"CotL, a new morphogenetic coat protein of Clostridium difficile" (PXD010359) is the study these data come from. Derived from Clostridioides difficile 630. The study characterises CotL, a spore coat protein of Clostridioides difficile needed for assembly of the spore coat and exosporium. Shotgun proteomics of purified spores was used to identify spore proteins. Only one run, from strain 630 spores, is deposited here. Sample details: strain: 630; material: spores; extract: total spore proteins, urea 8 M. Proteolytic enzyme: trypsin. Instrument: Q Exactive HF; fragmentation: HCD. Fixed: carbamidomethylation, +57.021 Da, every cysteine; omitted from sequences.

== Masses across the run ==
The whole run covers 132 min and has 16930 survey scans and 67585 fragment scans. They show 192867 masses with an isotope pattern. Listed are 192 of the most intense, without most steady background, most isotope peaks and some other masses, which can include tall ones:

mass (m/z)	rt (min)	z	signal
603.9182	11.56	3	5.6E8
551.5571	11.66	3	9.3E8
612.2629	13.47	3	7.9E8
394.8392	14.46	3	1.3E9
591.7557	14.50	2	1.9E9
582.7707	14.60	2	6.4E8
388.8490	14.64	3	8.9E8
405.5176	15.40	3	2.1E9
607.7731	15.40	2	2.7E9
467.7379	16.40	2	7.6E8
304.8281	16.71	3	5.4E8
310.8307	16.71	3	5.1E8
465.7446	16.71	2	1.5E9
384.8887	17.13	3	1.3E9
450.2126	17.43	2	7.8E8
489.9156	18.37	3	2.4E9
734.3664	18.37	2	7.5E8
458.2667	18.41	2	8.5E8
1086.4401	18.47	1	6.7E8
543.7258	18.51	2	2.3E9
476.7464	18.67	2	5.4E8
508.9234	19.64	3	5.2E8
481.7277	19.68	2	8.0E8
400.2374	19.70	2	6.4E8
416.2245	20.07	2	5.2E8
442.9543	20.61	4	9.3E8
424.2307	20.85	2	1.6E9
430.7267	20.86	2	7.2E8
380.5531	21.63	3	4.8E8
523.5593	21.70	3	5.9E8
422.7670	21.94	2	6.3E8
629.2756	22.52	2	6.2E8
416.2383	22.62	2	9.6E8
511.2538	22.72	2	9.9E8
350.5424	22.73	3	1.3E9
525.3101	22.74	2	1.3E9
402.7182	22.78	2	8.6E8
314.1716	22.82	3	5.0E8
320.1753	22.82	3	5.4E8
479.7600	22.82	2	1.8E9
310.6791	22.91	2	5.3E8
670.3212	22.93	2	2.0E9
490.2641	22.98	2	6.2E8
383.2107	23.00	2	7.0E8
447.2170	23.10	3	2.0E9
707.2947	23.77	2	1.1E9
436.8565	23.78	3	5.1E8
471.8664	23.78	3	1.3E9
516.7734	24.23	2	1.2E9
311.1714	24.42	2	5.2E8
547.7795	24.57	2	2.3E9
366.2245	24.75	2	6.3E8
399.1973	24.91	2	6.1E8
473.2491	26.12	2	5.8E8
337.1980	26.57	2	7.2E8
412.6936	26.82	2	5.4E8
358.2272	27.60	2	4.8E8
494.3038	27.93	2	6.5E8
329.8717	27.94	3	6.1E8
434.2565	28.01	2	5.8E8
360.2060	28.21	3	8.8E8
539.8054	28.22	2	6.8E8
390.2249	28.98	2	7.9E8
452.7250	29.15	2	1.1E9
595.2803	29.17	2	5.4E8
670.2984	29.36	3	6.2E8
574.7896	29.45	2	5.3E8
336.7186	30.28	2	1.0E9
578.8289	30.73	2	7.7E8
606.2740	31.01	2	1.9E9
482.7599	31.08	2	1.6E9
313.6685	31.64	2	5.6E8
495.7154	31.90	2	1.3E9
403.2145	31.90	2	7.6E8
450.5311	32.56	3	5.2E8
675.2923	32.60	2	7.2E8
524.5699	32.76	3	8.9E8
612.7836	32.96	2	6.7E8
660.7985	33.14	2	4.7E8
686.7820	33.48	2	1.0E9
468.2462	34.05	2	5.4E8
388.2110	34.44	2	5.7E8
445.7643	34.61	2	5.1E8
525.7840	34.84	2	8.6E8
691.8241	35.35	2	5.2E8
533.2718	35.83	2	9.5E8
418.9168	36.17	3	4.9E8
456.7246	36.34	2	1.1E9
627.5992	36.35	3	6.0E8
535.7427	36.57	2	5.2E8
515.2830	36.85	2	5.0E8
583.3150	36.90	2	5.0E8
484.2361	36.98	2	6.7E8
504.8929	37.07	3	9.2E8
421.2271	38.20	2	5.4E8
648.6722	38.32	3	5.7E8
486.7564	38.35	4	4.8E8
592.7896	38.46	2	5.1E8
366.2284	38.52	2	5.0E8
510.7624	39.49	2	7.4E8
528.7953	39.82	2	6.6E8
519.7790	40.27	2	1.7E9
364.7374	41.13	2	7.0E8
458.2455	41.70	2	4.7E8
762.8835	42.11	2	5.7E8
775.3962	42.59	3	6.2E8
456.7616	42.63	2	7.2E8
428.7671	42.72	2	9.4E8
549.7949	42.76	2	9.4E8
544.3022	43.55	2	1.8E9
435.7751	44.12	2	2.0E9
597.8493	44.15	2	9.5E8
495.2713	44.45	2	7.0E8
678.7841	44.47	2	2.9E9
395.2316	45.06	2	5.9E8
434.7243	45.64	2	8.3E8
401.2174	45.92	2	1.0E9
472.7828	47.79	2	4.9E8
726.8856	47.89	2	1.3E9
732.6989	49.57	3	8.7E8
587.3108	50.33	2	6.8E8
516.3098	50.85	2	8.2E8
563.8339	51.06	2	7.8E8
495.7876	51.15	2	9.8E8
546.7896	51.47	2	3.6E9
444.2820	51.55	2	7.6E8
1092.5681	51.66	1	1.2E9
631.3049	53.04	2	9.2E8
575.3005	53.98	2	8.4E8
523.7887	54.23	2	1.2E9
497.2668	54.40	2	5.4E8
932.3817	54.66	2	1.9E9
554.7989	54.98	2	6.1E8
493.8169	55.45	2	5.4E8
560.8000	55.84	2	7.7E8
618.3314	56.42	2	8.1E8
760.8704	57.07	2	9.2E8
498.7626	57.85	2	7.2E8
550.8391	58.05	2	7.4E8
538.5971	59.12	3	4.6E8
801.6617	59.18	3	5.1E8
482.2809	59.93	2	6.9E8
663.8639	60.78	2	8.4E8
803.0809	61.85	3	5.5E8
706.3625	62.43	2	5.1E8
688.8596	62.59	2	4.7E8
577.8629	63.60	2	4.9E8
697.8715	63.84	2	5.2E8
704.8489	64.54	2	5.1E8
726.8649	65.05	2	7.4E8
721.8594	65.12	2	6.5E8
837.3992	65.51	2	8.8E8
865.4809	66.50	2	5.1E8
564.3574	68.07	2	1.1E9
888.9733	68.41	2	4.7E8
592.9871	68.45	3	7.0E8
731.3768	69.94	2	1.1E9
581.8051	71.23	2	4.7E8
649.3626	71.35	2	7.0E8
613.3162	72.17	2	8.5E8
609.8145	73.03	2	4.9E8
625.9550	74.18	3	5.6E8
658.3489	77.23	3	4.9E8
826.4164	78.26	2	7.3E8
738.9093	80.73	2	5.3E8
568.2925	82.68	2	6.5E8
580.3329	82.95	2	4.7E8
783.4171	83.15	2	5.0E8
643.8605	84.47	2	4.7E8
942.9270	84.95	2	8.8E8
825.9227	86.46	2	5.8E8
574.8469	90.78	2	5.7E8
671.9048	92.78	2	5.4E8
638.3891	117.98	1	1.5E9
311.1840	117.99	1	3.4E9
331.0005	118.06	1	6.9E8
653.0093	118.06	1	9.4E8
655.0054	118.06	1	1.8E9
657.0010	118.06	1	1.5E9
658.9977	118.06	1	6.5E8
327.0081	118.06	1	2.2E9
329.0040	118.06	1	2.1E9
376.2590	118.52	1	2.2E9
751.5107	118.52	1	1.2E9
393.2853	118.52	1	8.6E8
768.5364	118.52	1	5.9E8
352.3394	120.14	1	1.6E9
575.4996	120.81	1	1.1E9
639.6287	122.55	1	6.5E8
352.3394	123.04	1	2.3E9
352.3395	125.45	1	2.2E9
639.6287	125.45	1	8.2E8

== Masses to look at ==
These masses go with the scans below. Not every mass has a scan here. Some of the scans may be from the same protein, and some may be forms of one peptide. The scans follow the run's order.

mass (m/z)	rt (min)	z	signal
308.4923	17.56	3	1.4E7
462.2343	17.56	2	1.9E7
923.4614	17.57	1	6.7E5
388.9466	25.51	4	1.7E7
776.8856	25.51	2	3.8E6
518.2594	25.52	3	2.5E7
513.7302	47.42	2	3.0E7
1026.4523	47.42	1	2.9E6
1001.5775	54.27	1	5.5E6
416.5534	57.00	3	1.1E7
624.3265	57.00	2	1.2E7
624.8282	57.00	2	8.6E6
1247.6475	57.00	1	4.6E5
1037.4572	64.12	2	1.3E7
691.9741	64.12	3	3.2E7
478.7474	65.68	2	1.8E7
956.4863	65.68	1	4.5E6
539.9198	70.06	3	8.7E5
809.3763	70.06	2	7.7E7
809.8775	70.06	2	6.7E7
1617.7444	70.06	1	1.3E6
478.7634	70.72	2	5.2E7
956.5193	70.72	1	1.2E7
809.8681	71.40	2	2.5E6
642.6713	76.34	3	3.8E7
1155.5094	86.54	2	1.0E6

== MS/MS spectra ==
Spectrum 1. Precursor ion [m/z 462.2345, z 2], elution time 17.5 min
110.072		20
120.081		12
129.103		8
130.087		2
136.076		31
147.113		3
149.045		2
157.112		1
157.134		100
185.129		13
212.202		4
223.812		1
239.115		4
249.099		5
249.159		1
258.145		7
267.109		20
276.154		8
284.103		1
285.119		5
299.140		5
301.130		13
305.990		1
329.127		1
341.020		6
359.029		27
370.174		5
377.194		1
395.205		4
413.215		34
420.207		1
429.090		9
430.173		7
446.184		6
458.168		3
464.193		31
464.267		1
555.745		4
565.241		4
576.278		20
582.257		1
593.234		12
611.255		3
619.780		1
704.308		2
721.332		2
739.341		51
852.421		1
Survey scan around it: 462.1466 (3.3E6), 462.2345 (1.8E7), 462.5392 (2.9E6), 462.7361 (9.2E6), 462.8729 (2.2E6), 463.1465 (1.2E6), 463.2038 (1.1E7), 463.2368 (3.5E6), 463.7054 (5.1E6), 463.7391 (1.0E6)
Best hit: AIYYHEK (confidence 0.99)
Assignments:
147.11  y1
276.15  y2
413.22  y3
576.28  y4
739.34  y5
370.17  y5^2
852.42  y6
185.13  b2
129.10  y1-18
130.09  y1-17
258.15  y2-18
395.21  y3-18
721.33  y5-18
157.13  a2
239.12  internal HE-28
249.10  internal HE-18
267.11  internal HE
301.13  internal YH
430.17  internal YHE
464.19  internal YYH
593.23  internal YYHE
110.07  immonium H
136.08  immonium Y

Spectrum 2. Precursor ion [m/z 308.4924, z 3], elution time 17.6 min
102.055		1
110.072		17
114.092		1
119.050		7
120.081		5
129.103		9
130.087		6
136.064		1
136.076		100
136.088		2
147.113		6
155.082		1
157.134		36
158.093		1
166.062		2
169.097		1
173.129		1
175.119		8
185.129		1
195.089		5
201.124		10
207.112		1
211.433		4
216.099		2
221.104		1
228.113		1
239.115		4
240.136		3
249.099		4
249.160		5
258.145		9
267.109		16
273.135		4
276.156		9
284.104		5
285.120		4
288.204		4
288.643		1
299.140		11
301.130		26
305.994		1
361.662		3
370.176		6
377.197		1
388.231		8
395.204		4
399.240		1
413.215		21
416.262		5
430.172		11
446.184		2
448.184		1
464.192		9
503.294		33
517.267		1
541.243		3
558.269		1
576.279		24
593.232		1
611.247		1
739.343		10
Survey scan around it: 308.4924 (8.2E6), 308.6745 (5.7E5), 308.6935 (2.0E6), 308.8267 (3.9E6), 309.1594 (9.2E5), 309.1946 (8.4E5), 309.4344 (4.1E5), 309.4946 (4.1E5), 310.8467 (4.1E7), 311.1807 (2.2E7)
Same neutral mass as scan 1, at another charge and at about the same time. Shared peaks include scan 1's b2, y1, y2, y3, y4, y5 and y5^2.
Best hit: AIYYHEK (confidence 0.99)
Assignments:
147.11  y1
276.16  y2
413.22  y3
207.11  y3^2
576.28  y4
288.64  y4^2
739.34  y5
370.18  y5^2
185.13  b2
129.10  y1-18
130.09  y1-17
258.15  y2-18
395.20  y3-18
558.27  y4-18
361.66  y5-17^2
157.13  a2
239.12  internal HE-28
249.10  internal HE-18
267.11  internal HE
273.14  internal YH-28
301.13  internal YH
430.17  internal YHE
464.19  internal YYH
593.23  internal YYHE
102.06  immonium E
110.07  immonium H
136.08  immonium Y

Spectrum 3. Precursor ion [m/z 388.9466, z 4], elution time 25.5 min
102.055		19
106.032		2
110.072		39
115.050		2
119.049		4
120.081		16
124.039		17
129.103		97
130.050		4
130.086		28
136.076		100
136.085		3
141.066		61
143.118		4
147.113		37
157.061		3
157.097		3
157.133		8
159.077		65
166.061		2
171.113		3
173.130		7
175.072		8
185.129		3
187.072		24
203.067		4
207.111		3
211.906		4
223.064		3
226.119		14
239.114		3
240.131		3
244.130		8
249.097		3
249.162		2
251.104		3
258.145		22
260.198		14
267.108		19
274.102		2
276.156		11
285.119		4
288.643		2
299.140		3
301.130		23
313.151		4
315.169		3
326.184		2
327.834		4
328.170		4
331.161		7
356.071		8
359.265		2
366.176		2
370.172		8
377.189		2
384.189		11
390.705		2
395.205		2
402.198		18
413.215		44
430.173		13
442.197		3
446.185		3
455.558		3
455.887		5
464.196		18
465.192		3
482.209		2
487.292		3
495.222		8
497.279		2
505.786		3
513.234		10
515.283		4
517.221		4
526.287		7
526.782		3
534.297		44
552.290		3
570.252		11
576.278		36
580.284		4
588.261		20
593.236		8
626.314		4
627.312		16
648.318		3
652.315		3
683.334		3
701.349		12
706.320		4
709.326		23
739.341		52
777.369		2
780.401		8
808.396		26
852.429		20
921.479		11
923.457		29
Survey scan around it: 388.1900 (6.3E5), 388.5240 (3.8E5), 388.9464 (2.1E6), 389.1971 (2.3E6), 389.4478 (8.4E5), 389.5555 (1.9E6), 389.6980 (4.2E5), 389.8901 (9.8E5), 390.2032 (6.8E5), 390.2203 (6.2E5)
Relative to scan 2, the neutral mass is about 629.30 Da heavier. Shared peaks include scan 2's y1, y2, y3, y3^2, y4, y4^2, y5 and y5^2.
Best hit: LGESDKAIYYHEK (confidence 0.99)
Assignments:
147.11  y1
276.16  y2
413.22  y3
207.11  y3^2
576.28  y4
288.64  y4^2
739.34  y5
370.17  y5^2
852.43  y6
923.46  y7
526.29  y8^2
627.31  y10^2
171.11  b2
701.35  b7
129.10  y1-18
130.09  y1-17
258.15  y2-18
395.21  y3-18
683.33  b7-18
143.12  a2
274.10  internal GES
313.15  internal SDK-18
315.17  internal DKA
331.16  internal SDK
402.20  internal SDKA
430.17  internal YHE
464.20  internal YYH
593.24  internal YYHE
102.06  immonium E
110.07  immonium H
136.08  immonium Y

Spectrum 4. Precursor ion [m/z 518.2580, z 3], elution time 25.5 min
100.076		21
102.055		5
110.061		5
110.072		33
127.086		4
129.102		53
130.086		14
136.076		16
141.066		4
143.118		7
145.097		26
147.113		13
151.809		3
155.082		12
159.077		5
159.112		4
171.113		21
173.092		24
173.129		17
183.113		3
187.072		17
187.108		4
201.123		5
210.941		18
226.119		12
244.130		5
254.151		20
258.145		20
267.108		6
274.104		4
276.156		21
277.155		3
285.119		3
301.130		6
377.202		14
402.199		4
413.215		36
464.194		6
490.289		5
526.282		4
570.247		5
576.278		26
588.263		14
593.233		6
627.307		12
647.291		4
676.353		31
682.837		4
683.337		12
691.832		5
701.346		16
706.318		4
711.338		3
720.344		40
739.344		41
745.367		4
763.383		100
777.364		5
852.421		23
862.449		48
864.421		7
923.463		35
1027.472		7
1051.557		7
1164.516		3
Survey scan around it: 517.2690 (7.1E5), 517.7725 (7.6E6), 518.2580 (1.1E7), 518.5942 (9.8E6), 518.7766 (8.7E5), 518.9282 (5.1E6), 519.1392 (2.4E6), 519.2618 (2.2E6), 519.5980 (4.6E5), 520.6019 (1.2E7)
The same neutral mass as scan 3, in a different charge state and at about the same time. Recurring here: that scan's y2, y3, y4, y5, y6, y7, y8^2 and y10^2.
Best hit: LGESDKAIYYHEK (confidence 0.99)
Assignments:
147.11  y1
276.16  y2
413.22  y3
576.28  y4
739.34  y5
852.42  y6
923.46  y7
1051.56  y8
526.28  y8^2
627.31  y10^2
691.83  y11^2
720.34  y12^2
171.11  b2
701.35  b7
129.10  y1-18
130.09  y1-17
258.15  y2-18
711.34  y12-18^2
683.34  b7-18
143.12  a2
159.08  internal GE-28
187.07  internal GE
244.13  internal DK
267.11  internal HE
274.10  internal GES
277.16  internal IY
301.13  internal YH
402.20  internal SDKA
464.19  internal YYH
593.23  internal YYHE
102.06  immonium E
110.07  immonium H
136.08  immonium Y
Further peaks fit a co-eluting peptide: ATVSGELTEK (2+, m/z 517.77): b2 173.09, y3 377.20, y4 490.29, y6 676.35, y7 763.38, y8 862.45

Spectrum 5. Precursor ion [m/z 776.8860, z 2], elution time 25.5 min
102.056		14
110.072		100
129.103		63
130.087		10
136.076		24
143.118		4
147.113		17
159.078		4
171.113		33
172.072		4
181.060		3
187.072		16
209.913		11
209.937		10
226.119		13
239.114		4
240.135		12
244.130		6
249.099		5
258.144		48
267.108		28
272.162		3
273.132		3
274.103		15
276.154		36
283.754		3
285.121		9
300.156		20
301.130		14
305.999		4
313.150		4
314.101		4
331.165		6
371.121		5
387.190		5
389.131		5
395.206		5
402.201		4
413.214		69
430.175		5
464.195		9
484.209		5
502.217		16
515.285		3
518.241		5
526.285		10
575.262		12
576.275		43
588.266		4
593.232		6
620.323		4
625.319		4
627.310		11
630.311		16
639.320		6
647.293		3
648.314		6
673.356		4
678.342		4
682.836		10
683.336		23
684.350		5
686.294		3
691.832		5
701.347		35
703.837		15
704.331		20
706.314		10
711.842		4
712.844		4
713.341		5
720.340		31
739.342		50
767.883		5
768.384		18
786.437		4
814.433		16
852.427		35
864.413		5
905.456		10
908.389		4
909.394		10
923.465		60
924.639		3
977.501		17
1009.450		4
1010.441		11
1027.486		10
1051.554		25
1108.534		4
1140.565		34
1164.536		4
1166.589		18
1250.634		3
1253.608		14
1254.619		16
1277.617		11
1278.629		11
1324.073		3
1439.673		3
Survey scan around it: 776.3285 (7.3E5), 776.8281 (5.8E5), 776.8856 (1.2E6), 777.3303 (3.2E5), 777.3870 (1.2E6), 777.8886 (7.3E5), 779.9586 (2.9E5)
Same neutral mass as scan 3, in a different charge state and at about the same time. The peaks in common include that scan's y2, y3, y4, y5, y6, y7, y8^2 and y10^2.
Best hit: LGESDKAIYYHEK (confidence 0.99)
Assignments:
147.11  y1
276.15  y2
413.21  y3
576.28  y4
739.34  y5
852.43  y6
923.47  y7
1051.55  y8
526.29  y8^2
1166.59  y9
1253.61  y10
627.31  y10^2
691.83  y11^2
1439.67  y12
720.34  y12^2
171.11  b2
300.16  b3
387.19  b4
502.22  b5
630.31  b6
701.35  b7
814.43  b8
977.50  b9
1140.57  b10
1277.62  b11
639.32  b11^2
703.84  b12^2
129.10  y1-18
130.09  y1-17
258.14  y2-18
395.21  y3-18
905.46  y7-18
682.84  y11-18^2
711.84  y12-17^2
484.21  b5-18
683.34  b7-18
143.12  a2
272.16  a3
673.36  a7
786.44  a8
767.88  parent-18^2
768.38  parent-17^2
159.08  internal GE-28
187.07  internal GE
239.11  internal HE-28
244.13  internal DK
249.10  internal HE-18
267.11  internal HE
274.10  internal GES
301.13  internal YH
389.13  internal GESD
402.20  internal SDKA
430.18  internal YHE
464.20  internal YYH
102.06  immonium E
110.07  immonium H
136.08  immonium Y
1254.62  y10 13C
1278.63  b11 13C

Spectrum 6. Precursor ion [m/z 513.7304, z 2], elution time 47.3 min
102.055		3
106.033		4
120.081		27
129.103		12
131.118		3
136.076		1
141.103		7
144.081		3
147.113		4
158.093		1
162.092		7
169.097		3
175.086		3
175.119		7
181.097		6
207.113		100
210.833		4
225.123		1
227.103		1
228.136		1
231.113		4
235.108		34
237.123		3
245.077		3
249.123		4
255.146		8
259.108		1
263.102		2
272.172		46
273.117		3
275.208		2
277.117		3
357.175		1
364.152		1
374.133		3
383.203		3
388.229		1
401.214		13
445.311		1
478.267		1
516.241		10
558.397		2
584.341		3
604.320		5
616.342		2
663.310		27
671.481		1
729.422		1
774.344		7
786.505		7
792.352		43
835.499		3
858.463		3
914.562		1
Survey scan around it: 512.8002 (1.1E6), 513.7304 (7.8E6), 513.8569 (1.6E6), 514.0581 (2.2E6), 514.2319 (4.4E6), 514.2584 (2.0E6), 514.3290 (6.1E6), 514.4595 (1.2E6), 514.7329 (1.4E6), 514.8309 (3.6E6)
Best hit: SFEFDEPR (confidence 0.99)
Assignments:
175.12  y1
272.17  y2
401.21  y3
516.24  y4
663.31  y5
792.35  y6
235.11  b2
364.15  b3
158.09  y1-17
255.15  y2-17
383.20  y3-18
774.34  y6-18
207.11  a2
227.10  internal EP
245.08  internal DE
249.12  internal FE-28
259.11  internal FE-18
263.10  internal FD
277.12  internal FE
102.06  immonium E
120.08  immonium F

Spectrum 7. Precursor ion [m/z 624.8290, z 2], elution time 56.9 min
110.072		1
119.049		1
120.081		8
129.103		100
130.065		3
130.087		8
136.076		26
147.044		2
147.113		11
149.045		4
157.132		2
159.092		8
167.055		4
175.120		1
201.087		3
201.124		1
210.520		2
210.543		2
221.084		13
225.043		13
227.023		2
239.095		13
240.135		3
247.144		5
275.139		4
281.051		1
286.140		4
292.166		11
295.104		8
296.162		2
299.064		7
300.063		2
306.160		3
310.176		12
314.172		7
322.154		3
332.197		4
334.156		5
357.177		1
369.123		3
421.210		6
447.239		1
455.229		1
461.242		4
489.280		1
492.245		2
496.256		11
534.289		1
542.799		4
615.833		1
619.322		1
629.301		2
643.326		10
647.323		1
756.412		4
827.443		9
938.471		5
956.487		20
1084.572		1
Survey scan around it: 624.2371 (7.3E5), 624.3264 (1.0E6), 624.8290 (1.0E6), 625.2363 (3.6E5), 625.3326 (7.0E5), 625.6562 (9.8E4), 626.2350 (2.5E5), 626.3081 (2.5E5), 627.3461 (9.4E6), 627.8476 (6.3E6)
Best hit: YKEAIFWYK picked at isotope +1 (confidence 0.99)
Assignments:
147.11  y1
310.18  y2
496.26  y3
643.33  y4
756.41  y5
827.44  y6
956.49  y7
1084.57  y8
542.80  y8^2
292.17  b2
421.21  b3
492.25  b4
938.47  b7
129.10  y1-18
130.09  y1-17
534.29  y8-17^2
275.14  b2-17
201.09  internal EA
296.16  internal EAI-18
306.16  internal FW-28
314.17  internal EAI
332.20  internal AIF
334.16  internal FW
447.24  internal IFW
461.24  internal EAIF
120.08  immonium F
136.08  immonium Y
159.09  immonium W

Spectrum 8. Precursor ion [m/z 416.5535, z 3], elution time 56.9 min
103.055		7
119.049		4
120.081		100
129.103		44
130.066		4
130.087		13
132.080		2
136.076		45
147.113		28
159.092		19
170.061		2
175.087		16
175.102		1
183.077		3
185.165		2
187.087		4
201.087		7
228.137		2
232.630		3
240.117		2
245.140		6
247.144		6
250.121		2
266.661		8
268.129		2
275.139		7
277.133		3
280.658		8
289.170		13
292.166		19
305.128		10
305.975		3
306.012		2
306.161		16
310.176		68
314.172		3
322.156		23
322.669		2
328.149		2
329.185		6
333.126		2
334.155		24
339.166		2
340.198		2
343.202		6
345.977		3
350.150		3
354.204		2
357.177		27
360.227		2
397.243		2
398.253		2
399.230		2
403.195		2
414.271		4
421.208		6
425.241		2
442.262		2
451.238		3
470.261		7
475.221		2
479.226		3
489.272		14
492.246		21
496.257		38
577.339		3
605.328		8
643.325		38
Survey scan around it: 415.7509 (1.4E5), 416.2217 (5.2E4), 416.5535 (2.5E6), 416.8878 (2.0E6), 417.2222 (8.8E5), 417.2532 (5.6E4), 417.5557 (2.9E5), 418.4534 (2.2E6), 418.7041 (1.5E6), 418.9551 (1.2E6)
Best hit: YKEAIFWYK (confidence 0.99)
Assignments:
147.11  y1
310.18  y2
496.26  y3
643.33  y4
292.17  b2
421.21  b3
492.25  b4
605.33  b5
129.10  y1-18
130.09  y1-17
479.23  y3-17
240.12  y3-17^2
275.14  b2-17
403.20  b3-18
475.22  b4-17
577.34  a5
183.08  internal EA-18
201.09  internal EA
306.16  internal FW-28
314.17  internal EAI
322.16  internal WY-28
329.19  internal KEA
334.16  internal FW
350.15  internal WY
120.08  immonium F
136.08  immonium Y
159.09  immonium W

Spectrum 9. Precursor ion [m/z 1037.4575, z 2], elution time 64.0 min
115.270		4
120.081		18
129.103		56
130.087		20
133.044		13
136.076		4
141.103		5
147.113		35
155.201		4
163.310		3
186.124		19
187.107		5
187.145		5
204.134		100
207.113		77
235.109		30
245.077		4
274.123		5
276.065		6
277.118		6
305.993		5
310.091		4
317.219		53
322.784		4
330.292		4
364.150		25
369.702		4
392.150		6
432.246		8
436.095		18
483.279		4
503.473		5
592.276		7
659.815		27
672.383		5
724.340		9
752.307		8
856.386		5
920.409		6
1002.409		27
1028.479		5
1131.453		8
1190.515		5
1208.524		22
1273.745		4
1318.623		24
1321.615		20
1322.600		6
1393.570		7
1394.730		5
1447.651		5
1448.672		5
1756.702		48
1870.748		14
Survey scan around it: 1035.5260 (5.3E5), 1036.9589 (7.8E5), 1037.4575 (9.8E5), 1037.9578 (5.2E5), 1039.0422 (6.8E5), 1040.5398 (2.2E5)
Best hit: SFEFDEPRAEICCDIGK picked at isotope +1 (confidence 0.99)
Assignments:
147.11  y1
204.13  y2
317.22  y3
432.25  y4
592.28  y5
752.31  y6
1318.62  y11
659.82  y11^2
1447.65  y12
724.34  y12^2
235.11  b2
364.15  b3
1208.52  b10
1321.62  b11
1756.70  b14
129.10  y1-18
130.09  y1-17
186.12  y2-18
187.11  y2-17
1190.52  b10-18
207.11  a2
245.08  internal DE
274.12  internal IC
276.07  internal CD
277.12  internal FE
436.10  internal CCD
120.08  immonium F
133.04  immonium C(cam)

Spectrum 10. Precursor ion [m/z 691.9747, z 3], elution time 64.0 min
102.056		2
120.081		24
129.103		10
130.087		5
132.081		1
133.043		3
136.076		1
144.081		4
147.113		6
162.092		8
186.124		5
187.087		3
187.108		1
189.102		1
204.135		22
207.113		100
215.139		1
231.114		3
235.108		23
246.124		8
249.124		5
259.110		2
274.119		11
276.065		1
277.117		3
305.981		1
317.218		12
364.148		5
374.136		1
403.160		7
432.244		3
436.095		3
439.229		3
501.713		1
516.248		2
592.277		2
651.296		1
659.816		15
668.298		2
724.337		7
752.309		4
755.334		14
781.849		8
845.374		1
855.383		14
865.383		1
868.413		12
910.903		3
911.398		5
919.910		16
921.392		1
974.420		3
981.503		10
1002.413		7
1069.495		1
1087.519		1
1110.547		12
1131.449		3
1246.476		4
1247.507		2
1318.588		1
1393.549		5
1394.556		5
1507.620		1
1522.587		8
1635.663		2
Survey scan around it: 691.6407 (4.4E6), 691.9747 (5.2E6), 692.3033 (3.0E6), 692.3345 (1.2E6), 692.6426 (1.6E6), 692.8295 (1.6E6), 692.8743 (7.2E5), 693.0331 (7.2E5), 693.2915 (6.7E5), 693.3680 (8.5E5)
Best hit: SFEFDEPRAEICCDIGK picked at isotope +1 (confidence 0.99)
Assignments:
147.11  y1
204.14  y2
317.22  y3
432.24  y4
592.28  y5
752.31  y6
865.38  y7
659.82  y11^2
724.34  y12^2
781.85  y13^2
855.38  y14^2
919.91  y15^2
235.11  b2
364.15  b3
129.10  y1-18
130.09  y1-17
186.12  y2-18
187.11  y2-17
651.30  y11-17^2
910.90  y15-18^2
911.40  y15-17^2
207.11  a2
249.12  internal FE-28
259.11  internal FE-18
276.07  internal CD
277.12  internal FE
436.10  internal CCD
102.06  immonium E
120.08  immonium F
133.04  immonium C(cam)

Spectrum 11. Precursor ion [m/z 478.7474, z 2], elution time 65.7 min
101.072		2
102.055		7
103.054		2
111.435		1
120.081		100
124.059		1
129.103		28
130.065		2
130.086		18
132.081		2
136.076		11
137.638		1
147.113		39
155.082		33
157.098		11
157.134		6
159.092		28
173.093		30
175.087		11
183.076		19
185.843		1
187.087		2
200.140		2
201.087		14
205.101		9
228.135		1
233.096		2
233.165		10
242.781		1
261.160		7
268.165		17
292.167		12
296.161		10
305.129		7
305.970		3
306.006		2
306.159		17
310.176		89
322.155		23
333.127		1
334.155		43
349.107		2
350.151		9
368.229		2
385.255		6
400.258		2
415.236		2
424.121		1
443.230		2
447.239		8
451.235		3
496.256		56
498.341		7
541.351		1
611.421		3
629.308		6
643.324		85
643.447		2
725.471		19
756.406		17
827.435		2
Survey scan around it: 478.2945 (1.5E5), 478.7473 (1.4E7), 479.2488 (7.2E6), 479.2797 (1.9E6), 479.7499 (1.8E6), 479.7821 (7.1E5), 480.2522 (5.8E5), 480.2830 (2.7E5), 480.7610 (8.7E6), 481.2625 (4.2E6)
Relative to scan 8, this peptide measures about 291.16 Da lighter. Recurring here: scan 8's y1, y2, y3 and y4. Shifted by that mass: that scan's b4 to 201.09 (b2 here).
Best hit: EAIFWYK (confidence 0.99)
Assignments:
147.11  y1
310.18  y2
496.26  y3
643.32  y4
756.41  y5
201.09  b2
129.10  y1-18
130.09  y1-17
292.17  y2-18
183.08  b2-18
296.16  b3-18
443.23  b4-18
629.31  b5-18
102.06  a1
173.09  a2
233.17  internal IF-28
261.16  internal IF
306.16  internal FW-28
322.16  internal WY-28
334.16  internal FW
350.15  internal WY
447.24  internal IFW
120.08  immonium F
136.08  immonium Y
159.09  immonium W

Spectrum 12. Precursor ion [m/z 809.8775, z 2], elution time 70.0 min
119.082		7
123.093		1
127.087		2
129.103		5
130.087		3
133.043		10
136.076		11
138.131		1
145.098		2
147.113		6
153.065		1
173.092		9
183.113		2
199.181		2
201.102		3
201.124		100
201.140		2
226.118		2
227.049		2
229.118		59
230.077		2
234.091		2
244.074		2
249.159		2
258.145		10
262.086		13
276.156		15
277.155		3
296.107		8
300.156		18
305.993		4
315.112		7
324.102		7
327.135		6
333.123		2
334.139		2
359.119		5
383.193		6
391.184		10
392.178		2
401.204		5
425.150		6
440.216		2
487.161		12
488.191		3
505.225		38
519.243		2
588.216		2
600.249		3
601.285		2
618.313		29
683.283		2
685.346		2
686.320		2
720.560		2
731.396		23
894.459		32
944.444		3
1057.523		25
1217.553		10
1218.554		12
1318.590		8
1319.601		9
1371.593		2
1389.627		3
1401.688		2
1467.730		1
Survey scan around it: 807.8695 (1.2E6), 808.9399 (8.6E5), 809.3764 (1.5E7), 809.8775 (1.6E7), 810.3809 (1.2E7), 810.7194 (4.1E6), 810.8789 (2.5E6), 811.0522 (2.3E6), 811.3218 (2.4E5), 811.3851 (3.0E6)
Best hit: DLATCYYLINDEK picked at isotope +1 (confidence 0.99)
Assignments:
147.11  y1
276.16  y2
391.18  y3
505.23  y4
618.31  y5
731.40  y6
894.46  y7
1057.52  y8
1217.55  y9
1318.59  y10
1389.63  y11
229.12  b2
300.16  b3
401.20  b4
129.10  y1-18
130.09  y1-17
258.15  y2-18
601.29  y5-17
686.32  y11-18^2
383.19  b4-18
201.12  a2
145.10  internal AT-28
173.09  internal AT
230.08  internal ND
234.09  internal TC-28
244.07  internal TC-18
249.16  internal YL-28
262.09  internal TC
277.16  internal YL
296.11  internal CY-28
315.11  internal ATC-18
324.10  internal CY
327.14  internal YY
333.12  internal ATC
359.12  internal NDE
425.15  internal TCY
440.22  internal YYL
588.22  internal TCYY
600.25  internal CYYL
133.04  immonium C(cam)
136.08  immonium Y
1218.55  y9 13C
1319.60  y10 13C

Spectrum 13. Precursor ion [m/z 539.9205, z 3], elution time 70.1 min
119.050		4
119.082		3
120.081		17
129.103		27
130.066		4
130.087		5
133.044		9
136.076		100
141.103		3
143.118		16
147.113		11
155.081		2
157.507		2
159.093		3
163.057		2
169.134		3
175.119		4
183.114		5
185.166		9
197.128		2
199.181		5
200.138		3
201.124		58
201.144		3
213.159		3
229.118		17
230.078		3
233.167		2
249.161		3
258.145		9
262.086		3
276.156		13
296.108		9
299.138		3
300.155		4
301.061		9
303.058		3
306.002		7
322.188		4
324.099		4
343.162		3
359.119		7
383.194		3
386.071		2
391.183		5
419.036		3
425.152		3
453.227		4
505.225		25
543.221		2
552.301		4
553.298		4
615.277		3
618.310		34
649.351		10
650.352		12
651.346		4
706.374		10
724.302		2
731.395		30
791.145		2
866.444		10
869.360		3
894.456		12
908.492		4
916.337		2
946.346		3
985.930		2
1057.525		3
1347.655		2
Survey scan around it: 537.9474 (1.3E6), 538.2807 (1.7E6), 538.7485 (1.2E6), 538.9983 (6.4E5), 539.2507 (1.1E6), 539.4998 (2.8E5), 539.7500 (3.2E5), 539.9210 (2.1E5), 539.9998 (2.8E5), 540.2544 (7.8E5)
Best hit: DLATCYYLINDEK (confidence 0.99)
Assignments:
147.11  y1
276.16  y2
391.18  y3
505.23  y4
618.31  y5
731.40  y6
894.46  y7
1057.53  y8
229.12  b2
300.16  b3
724.30  b6
129.10  y1-18
130.09  y1-17
258.15  y2-18
130.07  y2-17^2
383.19  b4-18
543.22  b5-18
869.36  b7-18
201.12  a2
230.08  internal ND
262.09  internal TC
296.11  internal CY-28
324.10  internal CY
343.16  internal IND
359.12  internal NDE
425.15  internal TCY
133.04  immonium C(cam)
136.08  immonium Y

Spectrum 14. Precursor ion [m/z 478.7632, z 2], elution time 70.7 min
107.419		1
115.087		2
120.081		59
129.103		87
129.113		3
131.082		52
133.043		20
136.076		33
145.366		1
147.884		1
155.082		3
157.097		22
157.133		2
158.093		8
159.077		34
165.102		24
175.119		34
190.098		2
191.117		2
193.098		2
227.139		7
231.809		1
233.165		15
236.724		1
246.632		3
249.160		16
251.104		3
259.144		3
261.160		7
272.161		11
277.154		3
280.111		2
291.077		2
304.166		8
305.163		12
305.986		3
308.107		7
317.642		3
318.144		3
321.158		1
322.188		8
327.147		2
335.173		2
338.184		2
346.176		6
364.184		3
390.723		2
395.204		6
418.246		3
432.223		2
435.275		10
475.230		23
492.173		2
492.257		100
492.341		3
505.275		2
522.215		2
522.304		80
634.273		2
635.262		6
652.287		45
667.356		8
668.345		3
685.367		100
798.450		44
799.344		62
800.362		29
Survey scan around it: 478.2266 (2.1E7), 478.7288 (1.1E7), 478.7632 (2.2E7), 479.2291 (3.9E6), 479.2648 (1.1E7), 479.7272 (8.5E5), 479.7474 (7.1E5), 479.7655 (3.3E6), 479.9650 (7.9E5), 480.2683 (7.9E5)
Best hit: SALYSLFR (confidence 0.99)
Assignments:
175.12  y1
322.19  y2
435.28  y3
522.30  y4
685.37  y5
798.45  y6
159.08  b2
272.16  b3
158.09  y1-17
305.16  y2-17
418.25  y3-17
505.28  y4-17
667.36  y5-18
668.35  y5-17
390.72  y6-18^2
131.08  a2
233.17  internal LF-28
249.16  internal LY-28
251.10  internal YS
261.16  internal LF
277.15  internal LY
346.18  internal LYS-18
364.18  internal LYS
120.08  immonium F
129.11  immonium R
136.08  immonium Y

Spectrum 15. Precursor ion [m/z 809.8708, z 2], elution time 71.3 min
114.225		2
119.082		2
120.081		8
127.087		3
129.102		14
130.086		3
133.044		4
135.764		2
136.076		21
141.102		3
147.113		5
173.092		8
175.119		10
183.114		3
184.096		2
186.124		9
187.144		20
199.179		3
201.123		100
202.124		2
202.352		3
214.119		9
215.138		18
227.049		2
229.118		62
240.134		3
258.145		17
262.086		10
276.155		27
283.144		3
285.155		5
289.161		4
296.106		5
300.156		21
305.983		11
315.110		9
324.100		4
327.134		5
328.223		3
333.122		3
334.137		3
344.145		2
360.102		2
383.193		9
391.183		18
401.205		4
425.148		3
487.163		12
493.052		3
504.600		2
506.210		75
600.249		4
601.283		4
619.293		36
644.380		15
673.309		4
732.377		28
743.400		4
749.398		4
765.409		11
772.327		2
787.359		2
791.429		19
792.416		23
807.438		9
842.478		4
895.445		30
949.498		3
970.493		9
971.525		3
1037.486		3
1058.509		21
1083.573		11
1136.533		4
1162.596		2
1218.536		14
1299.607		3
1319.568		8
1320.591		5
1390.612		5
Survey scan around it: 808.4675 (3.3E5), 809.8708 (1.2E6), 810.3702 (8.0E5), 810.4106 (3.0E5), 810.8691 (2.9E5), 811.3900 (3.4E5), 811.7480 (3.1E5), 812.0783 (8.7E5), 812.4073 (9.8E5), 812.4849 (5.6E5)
Compared with scan 13, this peptide measures about 0.99 Da heavier. Recurring here: that scan's b2, b3, y1, y2 and y3. Moved by the same mass: that scan's y4 to 506.21, y5 to 619.29, y6 to 732.38, y7 to 895.45, y8 to 1058.51.
Best hit: DLATCYYLIN[Deamidated]DEK (confidence 0.99)
Assignments:
147.11  y1
276.16  y2
391.18  y3
506.21  y4
619.29  y5
732.38  y6
895.45  y7
1058.51  y8
1218.54  y9
1390.61  y11
229.12  b2
300.16  b3
401.21  b4
129.10  y1-18
130.09  y1-17
258.15  y2-18
601.28  y5-18
383.19  b4-18
201.12  a2
173.09  internal AT
262.09  internal TC
296.11  internal CY-28
315.11  internal ATC-18
324.10  internal CY
327.13  internal YY
333.12  internal ATC
344.15  internal IN[Deamidated]D
360.10  internal N[Deamidated]DE
425.15  internal TCY
487.16  internal CYY
600.25  internal CYYL
133.04  immonium C(cam)
136.08  immonium Y
202.12  a2 13C

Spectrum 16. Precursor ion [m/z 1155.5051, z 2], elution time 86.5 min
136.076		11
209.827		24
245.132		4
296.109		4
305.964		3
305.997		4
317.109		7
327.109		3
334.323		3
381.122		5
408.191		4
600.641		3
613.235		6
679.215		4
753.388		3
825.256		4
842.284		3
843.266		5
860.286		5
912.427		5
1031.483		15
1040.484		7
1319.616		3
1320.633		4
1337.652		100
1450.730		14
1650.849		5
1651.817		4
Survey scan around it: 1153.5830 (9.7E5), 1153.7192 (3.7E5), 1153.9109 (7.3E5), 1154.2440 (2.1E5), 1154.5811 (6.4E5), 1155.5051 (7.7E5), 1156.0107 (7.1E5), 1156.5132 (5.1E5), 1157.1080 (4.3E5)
Best hit: SNDCYGYIPSIQLSVCYDR (confidence 0.90)
Assignments:
613.24  y4
912.43  y7
1040.48  y8
1337.65  y11
1450.73  y12
317.11  b3
860.29  b7
1320.63  y11-17
679.22  b6-18
842.28  b7-18
843.27  b7-17
381.12  internal CYG
136.08  immonium Y

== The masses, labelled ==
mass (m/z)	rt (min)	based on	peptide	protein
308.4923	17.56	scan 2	AIYYHEK	Glycosyl transferase, family 2 (Q180J5)
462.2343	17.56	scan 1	AIYYHEK	Glycosyl transferase, family 2 (Q180J5)
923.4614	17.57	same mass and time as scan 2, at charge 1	AIYYHEK	Glycosyl transferase, family 2 (Q180J5)
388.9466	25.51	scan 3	LGESDKAIYYHEK	Glycosyl transferase, family 2 (Q180J5)
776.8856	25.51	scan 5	LGESDKAIYYHEK	Glycosyl transferase, family 2 (Q180J5)
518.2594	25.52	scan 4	LGESDKAIYYHEK	Glycosyl transferase, family 2 (Q180J5)
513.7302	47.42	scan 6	SFEFDEPR	Glycosyl transferase, family 2 (Q180J5)
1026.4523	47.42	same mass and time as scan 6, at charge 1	SFEFDEPR	Glycosyl transferase, family 2 (Q180J5)
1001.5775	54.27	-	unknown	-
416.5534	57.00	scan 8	YKEAIFWYK	Glycosyl transferase, family 2 (Q180J5)
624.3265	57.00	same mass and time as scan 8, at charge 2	YKEAIFWYK	Glycosyl transferase, family 2 (Q180J5)
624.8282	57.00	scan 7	YKEAIFWYK picked at isotope +1	Glycosyl transferase, family 2 (Q180J5)
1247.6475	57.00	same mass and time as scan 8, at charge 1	YKEAIFWYK	Glycosyl transferase, family 2 (Q180J5)
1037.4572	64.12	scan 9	SFEFDEPRAEICCDIGK picked at isotope +1	Glycosyl transferase, family 2 (Q180J5)
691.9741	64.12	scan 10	SFEFDEPRAEICCDIGK picked at isotope +1	Glycosyl transferase, family 2 (Q180J5)
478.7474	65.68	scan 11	EAIFWYK	Glycosyl transferase, family 2 (Q180J5)
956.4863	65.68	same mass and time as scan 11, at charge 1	EAIFWYK	Glycosyl transferase, family 2 (Q180J5)
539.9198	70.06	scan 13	DLATCYYLINDEK	Glycosyl transferase, family 2 (Q180J5)
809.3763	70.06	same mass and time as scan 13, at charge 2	DLATCYYLINDEK	Glycosyl transferase, family 2 (Q180J5)
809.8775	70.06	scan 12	DLATCYYLINDEK picked at isotope +1	Glycosyl transferase, family 2 (Q180J5)
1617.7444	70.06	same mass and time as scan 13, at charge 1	DLATCYYLINDEK	Glycosyl transferase, family 2 (Q180J5)
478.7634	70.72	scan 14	SALYSLFR	Glycosyl transferase, family 2 (Q180J5)
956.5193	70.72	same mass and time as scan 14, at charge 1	SALYSLFR	Glycosyl transferase, family 2 (Q180J5)
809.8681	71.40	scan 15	DLATCYYLIN[Deamidated]DEK	Glycosyl transferase, family 2 (Q180J5)
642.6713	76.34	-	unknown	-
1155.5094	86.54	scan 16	SNDCYGYIPSIQLSVCYDR	Glycosyl transferase, family 2 (Q180J5)

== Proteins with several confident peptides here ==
- Scans 1, 2, 3, 4, 5, 6, 7, 8, 9, 10, 11, 12, 13, 14, 15 and 16: 9 peptides of Glycosyl transferase, family 2 (CD630_33500, Q180J5). These scans cover residues 234-271, 279-287 and 303-334 of its 358 residues.